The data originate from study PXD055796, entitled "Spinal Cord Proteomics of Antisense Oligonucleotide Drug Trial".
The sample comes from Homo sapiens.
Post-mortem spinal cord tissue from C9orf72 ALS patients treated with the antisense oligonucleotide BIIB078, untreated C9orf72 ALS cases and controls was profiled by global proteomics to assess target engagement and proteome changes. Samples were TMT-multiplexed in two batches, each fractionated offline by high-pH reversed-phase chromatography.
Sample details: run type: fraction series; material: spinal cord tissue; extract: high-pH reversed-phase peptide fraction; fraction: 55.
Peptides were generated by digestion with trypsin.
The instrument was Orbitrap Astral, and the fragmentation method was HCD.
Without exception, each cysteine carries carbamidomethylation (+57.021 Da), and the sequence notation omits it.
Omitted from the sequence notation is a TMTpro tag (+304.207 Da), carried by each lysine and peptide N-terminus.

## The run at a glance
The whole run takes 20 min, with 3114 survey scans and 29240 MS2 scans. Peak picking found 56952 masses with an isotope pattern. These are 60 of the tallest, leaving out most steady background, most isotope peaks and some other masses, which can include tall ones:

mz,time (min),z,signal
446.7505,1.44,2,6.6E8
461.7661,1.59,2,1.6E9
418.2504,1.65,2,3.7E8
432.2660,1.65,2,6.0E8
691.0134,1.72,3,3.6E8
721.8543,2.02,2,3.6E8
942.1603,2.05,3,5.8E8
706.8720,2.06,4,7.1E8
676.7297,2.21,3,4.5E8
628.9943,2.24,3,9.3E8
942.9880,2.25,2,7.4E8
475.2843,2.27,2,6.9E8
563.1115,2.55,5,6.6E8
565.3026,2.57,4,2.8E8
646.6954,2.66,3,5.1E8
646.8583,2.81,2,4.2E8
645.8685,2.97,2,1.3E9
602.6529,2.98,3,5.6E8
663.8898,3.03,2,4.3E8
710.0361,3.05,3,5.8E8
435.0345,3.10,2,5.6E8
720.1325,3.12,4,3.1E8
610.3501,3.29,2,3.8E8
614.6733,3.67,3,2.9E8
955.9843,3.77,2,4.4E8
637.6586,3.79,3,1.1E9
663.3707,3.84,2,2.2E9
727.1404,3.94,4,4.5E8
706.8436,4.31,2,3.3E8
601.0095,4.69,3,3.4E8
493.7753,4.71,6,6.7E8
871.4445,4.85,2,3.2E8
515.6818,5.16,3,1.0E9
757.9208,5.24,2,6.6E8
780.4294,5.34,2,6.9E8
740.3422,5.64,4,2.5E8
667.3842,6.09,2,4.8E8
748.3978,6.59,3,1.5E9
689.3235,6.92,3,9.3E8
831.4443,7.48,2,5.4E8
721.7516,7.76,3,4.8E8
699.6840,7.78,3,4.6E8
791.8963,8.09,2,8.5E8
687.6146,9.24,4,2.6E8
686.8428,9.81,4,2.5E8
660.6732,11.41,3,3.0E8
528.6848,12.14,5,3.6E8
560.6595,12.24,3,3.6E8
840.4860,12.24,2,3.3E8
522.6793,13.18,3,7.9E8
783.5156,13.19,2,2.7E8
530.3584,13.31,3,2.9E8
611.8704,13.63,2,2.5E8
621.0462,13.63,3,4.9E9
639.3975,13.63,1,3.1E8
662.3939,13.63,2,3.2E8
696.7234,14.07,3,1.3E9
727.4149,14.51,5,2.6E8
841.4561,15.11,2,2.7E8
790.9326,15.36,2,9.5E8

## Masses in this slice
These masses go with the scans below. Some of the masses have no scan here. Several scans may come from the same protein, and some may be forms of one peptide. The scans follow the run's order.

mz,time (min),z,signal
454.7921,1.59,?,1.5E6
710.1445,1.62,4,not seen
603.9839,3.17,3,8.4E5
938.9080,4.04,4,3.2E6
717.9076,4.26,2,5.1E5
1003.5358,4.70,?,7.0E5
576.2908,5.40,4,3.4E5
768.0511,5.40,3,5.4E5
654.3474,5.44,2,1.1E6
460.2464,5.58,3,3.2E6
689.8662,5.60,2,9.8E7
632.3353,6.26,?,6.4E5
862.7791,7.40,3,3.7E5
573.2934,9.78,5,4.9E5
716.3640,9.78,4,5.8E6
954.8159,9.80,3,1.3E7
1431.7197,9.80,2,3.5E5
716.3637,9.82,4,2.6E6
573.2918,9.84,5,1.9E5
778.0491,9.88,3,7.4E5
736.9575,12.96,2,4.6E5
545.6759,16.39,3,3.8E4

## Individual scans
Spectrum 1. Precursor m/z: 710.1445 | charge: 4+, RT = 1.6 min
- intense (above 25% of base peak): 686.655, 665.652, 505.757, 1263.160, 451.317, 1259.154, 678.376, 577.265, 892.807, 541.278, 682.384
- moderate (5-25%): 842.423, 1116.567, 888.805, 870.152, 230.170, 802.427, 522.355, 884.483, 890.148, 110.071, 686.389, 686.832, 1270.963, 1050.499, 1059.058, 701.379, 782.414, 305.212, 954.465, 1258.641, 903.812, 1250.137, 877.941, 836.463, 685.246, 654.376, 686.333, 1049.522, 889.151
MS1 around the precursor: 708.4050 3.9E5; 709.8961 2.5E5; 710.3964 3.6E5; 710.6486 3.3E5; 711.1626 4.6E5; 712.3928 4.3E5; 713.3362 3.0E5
Assigned peaks:
- 451.317: y1 +K
- 884.483: y9-H2O^2+
- 305.212: tag ion
Candidate: EKGEDEKEEEDRK (confidence 0.60)
Source protein: High mobility group nucleosome-binding domain-containing protein 5 (HMGN5, P82970), if the peptide is right

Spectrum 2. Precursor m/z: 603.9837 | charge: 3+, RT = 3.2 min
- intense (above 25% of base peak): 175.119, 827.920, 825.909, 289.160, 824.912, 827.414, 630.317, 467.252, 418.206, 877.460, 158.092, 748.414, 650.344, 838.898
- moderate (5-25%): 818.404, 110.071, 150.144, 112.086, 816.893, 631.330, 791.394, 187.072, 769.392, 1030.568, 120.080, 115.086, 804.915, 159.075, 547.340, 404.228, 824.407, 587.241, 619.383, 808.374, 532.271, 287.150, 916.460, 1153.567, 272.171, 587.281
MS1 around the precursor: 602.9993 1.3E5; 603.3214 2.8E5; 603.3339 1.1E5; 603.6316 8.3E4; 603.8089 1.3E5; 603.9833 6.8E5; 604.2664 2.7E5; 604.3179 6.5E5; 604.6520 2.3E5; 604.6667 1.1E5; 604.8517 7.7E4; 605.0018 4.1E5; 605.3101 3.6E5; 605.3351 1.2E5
Assigned peaks:
- 175.119: y1 +R
- 404.228: y4 +ASA
- 630.317: y6 +PE
- 467.252: y8^2+ +FR
- 619.383: b3 +NSL
- 748.414: b4 +E
- 877.460: b5 +E
- 818.404: b12^2+
- 158.092: y1-NH3
- 769.392: y7-NH3
- 916.460: y8-NH3
- 587.281: y10-H2O^2+
- 112.086: immonium R-NH3
- 120.080: immonium F
Candidate: NSLEEFRPEASAR (confidence 0.99)
Source protein: Transmembrane and coiled-coil domain protein 3 (TMCC3, Q9ULS5)

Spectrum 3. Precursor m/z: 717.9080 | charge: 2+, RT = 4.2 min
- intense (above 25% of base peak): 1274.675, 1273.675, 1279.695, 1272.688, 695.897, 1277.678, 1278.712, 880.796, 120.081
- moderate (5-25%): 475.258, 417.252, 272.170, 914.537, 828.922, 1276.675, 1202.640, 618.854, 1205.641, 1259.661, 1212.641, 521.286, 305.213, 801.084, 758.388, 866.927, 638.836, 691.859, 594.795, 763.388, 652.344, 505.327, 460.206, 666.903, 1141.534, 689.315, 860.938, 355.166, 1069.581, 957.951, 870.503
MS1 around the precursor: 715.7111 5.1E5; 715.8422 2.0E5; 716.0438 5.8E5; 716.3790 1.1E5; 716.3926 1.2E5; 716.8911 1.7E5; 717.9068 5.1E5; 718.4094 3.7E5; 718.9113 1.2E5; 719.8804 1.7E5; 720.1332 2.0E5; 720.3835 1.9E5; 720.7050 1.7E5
Assigned peaks:
- 272.170: y2 +PR
- 914.537: y8
- 521.286: b2 +TD
- 305.213: tag ion
Candidate: TDEVVTLTPR (confidence 0.60)
Source protein: Versican core protein (VCAN, P13611), if the peptide is right

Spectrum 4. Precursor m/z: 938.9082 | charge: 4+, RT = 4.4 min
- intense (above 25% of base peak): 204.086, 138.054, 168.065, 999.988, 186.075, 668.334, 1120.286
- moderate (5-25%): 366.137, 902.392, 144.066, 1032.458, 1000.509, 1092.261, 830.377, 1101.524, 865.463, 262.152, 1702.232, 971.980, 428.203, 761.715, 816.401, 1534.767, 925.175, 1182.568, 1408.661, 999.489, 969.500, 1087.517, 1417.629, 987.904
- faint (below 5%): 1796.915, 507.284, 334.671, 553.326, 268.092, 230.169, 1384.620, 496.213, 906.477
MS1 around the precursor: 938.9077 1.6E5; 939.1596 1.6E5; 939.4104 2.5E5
Assigned peaks:
- 262.152: y2 +SR
- 668.334: y6
- 334.671: y6^2+
- 1101.524: y10
- 1534.767: b11
- 428.203: y8-NH3^2+
- 906.477: b5-H2O
- 553.326: a2
- 138.054: oxonium HexNAc fragment
- 144.066: oxonium HexNAc fragment
- 168.065: oxonium HexNAc-2H2O
- 186.075: oxonium HexNAc-H2O
- 204.086: oxonium HexNAc
- 366.137: oxonium HexHexNAc
- 999.988: Y1^2+
- 1182.568: Y3^2+
Candidate: FENQTGFPPPDSR with an N-glycan of about 1956 Da, composition not settled, taking the precursor as the M+1 isotope peak (confidence 0.90)
Source protein: Versican core protein (VCAN, P13611)

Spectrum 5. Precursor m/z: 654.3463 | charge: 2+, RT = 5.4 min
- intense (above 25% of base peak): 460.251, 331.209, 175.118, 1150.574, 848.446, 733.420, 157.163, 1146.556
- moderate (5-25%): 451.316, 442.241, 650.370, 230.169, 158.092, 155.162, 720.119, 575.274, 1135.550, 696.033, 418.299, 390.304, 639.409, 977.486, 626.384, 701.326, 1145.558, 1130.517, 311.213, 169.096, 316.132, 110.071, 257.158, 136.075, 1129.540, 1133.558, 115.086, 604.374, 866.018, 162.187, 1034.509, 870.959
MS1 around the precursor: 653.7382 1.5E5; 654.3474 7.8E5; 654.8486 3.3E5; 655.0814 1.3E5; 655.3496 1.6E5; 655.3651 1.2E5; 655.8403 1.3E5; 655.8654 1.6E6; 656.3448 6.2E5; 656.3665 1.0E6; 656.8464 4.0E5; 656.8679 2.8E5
Assigned peaks:
- 175.118: y1 +R
- 331.209: y3 +GV
- 460.251: y4 +E
- 575.274: y5 +D
- 418.299: b1 +L
- 604.374: b2 +W
- 733.420: b3 +E
- 848.446: b4 +D
- 977.486: b5 +E
- 1034.509: b6 +G
- 158.092: y1-NH3
- 257.158: y2-NH3
- 442.241: y4-H2O
- 390.304: a1
Candidate: LWEDEGVR (confidence 0.99)
Source protein: Guanine nucleotide-binding protein G(s) subunit alpha isoforms short (GNAS, P63092)

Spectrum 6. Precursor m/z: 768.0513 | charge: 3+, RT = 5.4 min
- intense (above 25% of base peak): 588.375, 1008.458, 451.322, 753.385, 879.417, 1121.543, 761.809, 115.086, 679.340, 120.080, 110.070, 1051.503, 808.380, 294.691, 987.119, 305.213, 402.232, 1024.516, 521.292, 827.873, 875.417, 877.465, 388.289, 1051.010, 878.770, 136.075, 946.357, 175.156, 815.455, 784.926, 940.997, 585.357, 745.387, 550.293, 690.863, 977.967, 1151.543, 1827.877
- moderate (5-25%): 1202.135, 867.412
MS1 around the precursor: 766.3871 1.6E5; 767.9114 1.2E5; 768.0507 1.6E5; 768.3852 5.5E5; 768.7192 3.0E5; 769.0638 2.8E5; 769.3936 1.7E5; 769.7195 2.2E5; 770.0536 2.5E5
Assigned peaks:
- 451.322: y1 +K
- 588.375: y2 +H
- 294.691: y2^2+
- 1024.516: y5 +FCE
- 550.293: b3 +MGG
- 679.340: b4 +E
- 808.380: b5 +E
- 879.417: b6 +A
- 1008.458: b7 +E
- 1121.543: b8 +I
- 110.070: immonium H
- 120.080: immonium F
- 305.213: tag ion
Candidate: MGGEEAEIRFCEHK isolated at M+1 (confidence 0.90)
Source protein: ATP-dependent RNA helicase A (DHX9, Q08211)

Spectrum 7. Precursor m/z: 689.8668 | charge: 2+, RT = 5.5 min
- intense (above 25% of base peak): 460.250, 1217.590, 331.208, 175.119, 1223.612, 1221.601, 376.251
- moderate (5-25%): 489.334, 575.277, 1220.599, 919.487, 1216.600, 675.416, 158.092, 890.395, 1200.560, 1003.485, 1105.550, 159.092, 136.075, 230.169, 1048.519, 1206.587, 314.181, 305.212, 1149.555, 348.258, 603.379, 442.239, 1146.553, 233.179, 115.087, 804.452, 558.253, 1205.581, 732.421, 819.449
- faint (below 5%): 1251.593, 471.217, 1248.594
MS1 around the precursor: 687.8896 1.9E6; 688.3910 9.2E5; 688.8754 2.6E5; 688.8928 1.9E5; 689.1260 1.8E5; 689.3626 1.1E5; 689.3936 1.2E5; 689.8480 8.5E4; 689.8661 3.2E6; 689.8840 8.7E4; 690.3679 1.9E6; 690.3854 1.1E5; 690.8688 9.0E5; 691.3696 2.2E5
Compared with scan 5, this peptide measures about 71.04 Da heavier. Shared peaks include that scan's y1, y3, y4 and y5. Moved by the same mass: that scan's b1 to 489.334 (b2 here), b2 to 675.416 (b3 here), b3 to 804.452 (b4 here), b4 to 919.487 (b5 here), b5 to 1048.519 (b6 here).
Assigned peaks:
- 175.119: y1 +R
- 331.208: y3 +GV
- 460.250: y4 +E
- 575.277: y5 +D
- 890.395: y7 +WE
- 1003.485: y8 +L
- 376.251: b1 +A
- 489.334: b2 +L
- 675.416: b3 +W
- 804.452: b4 +E
- 919.487: b5 +D
- 1048.519: b6 +E
- 1105.550: b7 +G
- 158.092: y1-NH3
- 314.181: y3-NH3
- 442.239: y4-H2O
- 558.253: y5-NH3
- 348.258: a1
- 159.092: immonium W
- 305.212: tag ion
Candidate: ALWEDEGVR (confidence 0.99)
Source protein: Guanine nucleotide-binding protein G(s) subunit alpha isoforms short (GNAS, P63092)

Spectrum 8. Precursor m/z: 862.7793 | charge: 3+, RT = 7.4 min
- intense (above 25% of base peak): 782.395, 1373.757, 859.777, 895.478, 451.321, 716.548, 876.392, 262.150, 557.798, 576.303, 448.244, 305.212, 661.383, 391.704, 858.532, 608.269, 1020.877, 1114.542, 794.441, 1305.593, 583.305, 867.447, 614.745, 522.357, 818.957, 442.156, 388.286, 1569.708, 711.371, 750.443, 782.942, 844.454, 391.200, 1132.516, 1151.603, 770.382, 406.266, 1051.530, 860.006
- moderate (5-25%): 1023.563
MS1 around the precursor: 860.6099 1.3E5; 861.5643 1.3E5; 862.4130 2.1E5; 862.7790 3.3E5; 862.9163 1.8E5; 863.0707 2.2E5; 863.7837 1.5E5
Assigned peaks:
- 451.321: y1 +K
- 522.357: y2 +A
- 750.443: y4 +NN
- 1051.530: y7 +DDA
- 583.305: b2 +YD
- 711.371: b3 +Q
- 782.395: b4 +A
- 895.478: b5 +L
- 1151.603: b7 +QQ
Candidate: YDQALQQAVVDDDANNAK (confidence 0.99)
Source protein: CD81 antigen (CD81, P60033)

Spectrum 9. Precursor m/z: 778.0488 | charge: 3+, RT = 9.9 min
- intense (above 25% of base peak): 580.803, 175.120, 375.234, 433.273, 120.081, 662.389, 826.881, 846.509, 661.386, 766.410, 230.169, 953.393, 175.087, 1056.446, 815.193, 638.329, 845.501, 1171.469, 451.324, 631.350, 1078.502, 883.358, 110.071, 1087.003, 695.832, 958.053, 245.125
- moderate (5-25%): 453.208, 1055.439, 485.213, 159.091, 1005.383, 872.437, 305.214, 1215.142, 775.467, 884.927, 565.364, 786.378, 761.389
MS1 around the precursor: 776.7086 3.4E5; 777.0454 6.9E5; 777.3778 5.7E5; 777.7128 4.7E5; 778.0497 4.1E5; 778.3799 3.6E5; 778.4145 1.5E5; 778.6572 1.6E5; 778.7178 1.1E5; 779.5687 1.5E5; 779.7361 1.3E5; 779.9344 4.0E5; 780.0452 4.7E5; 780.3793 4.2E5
Assigned peaks:
- 175.120: y1 +R
- 375.234: y3 +LS
- 580.803: y10^2+
- 638.329: y11^2+ +D
- 695.832: y12^2+ +D
- 826.881: y14^2+ +FD
- 565.364: b2 +IF
- 245.125: y2-NH3
- 872.437: y7-NH3
- 662.389: b3-H2O
- 120.081: immonium F
- 305.214: tag ion
Candidate: IFDFDDDGTLNREDLSR (confidence 0.90)
Source protein: Calcium and integrin-binding protein 1 (CIB1, Q99828)

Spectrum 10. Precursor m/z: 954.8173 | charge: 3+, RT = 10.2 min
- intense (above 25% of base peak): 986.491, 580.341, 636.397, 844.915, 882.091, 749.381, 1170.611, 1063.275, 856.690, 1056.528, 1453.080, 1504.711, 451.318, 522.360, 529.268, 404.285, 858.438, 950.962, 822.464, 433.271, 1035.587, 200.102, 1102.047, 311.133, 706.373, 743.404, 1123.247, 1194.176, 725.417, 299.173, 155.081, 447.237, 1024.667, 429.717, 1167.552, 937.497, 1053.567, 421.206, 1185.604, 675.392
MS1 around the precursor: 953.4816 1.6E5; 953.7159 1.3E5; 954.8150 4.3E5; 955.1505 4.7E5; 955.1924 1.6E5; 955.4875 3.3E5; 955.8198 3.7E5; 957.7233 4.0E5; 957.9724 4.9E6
Assigned peaks:
- 451.318: y1 +K
- 522.360: y2 +A
- 636.397: y3 +N
- 822.464: y5 +AN[Deamidated]
- 937.497: y6 +D
- 1167.552: y8 +DD
- 433.271: b1 +Q
- 580.341: b2 +F
- 743.404: b3 +Y
- 858.438: b4 +D
- 986.491: b5 +Q
- 1170.611: b7 +AL
- 299.173: QAV internal
Candidate: QFYDQALQQAVVDDDAN[Deamidated]NAK (confidence 0.95)
Source protein: CD81 antigen (CD81, P60033)

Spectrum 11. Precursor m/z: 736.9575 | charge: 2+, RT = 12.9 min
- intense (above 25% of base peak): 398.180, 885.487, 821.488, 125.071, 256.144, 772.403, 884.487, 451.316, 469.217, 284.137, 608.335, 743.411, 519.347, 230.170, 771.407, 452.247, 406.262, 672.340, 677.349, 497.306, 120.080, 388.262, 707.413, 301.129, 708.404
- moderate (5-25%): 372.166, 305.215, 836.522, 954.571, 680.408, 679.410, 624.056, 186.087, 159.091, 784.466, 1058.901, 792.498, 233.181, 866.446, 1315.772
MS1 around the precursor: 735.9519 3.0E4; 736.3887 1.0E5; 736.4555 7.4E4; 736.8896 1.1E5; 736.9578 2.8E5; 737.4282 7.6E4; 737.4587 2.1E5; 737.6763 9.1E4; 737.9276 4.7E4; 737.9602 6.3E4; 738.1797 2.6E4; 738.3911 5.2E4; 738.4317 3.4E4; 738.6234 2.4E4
Assigned peaks:
- 451.316: y1 +K
- 784.466: y3 +FW
- 954.571: y5 +LG
- 406.262: b1 +T
- 519.347: b2 +L
- 836.522: b5 +LGF
- 120.080: immonium F
- 159.091: immonium W
- 305.215: tag ion
Candidate: TLLGFWK (confidence 0.95)
Source protein: Islet cell autoantigen 1-like protein (ICA1L, Q8NDH6)

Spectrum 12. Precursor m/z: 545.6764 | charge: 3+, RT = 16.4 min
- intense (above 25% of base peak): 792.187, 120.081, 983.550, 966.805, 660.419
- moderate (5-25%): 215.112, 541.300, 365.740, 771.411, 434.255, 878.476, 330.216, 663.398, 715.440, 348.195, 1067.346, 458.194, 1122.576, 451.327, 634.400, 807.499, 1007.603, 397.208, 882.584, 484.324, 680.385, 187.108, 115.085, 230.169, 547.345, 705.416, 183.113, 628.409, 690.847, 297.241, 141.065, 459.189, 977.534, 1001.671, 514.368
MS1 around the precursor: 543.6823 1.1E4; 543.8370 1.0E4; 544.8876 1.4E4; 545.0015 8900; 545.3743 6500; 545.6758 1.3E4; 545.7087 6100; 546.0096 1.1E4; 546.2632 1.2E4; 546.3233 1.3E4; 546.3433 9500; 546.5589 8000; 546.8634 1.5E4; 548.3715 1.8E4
Assigned peaks:
- 628.409: y6
- 715.440: y7 +S
- 434.255: b1 +E
- 547.345: b2 +I
- 660.419: b3 +L
- 807.499: b4 +F
- 1007.603: b6 +LS
- 215.112: y2-NH3
- 120.081: immonium F
Candidate: EILFLSLVALGR (confidence 0.80)
Source protein: C-myc promoter-binding protein (DENND4A, Q7Z401), if the peptide is right

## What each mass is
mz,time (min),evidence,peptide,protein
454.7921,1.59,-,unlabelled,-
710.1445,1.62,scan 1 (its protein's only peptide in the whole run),EKGEDEKEEEDRK (uncertain),"HMGN5, if the peptide is right (rests on one peptide)"
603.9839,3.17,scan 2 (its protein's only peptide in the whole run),NSLEEFRPEASAR,TMCC3 (rests on one peptide)
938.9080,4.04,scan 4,"FENQTGFPPPDSR plus an N-glycan near 1956 Da; its composition is open, taking the precursor as the M+1 isotope peak",VCAN
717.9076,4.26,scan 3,TDEVVTLTPR (uncertain),"VCAN, if the peptide is right"
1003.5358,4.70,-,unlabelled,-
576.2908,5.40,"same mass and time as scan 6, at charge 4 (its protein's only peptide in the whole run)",MGGEEAEIRFCEHK isolated at M+1,DHX9 (rests on one peptide)
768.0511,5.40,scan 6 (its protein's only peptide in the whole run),MGGEEAEIRFCEHK isolated at M+1,DHX9 (rests on one peptide)
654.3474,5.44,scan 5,LWEDEGVR,GNAS
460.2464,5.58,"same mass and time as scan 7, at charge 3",ALWEDEGVR,GNAS
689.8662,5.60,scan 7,ALWEDEGVR,GNAS
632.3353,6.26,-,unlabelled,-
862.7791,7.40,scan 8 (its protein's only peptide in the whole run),YDQALQQAVVDDDANNAK,CD81 (rests on one peptide)
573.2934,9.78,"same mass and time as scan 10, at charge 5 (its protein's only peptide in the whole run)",QFYDQALQQAVVDDDAN[Deamidated]NAK,CD81 (rests on one peptide)
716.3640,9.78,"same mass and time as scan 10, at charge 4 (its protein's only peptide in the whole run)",QFYDQALQQAVVDDDAN[Deamidated]NAK,CD81 (rests on one peptide)
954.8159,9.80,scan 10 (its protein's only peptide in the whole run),QFYDQALQQAVVDDDAN[Deamidated]NAK,CD81 (rests on one peptide)
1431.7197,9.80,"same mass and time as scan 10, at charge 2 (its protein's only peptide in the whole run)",QFYDQALQQAVVDDDAN[Deamidated]NAK,CD81 (rests on one peptide)
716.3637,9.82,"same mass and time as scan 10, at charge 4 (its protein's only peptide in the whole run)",QFYDQALQQAVVDDDAN[Deamidated]NAK,CD81 (rests on one peptide)
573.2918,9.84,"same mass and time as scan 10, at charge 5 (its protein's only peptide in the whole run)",QFYDQALQQAVVDDDAN[Deamidated]NAK,CD81 (rests on one peptide)
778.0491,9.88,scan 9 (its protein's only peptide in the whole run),IFDFDDDGTLNREDLSR,CIB1 (rests on one peptide)
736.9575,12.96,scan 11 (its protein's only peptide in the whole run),TLLGFWK,ICA1L (rests on one peptide)
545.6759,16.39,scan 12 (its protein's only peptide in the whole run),EILFLSLVALGR (uncertain),"DENND4A, if the peptide is right (rests on one peptide)"

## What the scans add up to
- Scans 5 and 7: 2 peptides of Guanine nucleotide-binding protein G(s) subunit alpha isoforms short (GNAS, P63092). These scans cover residues 152-160 of its 394 residues.
- Scans 8 and 10: 2 peptides of CD81 antigen (CD81, P60033). These scans cover residues 125-144 of its 236 residues.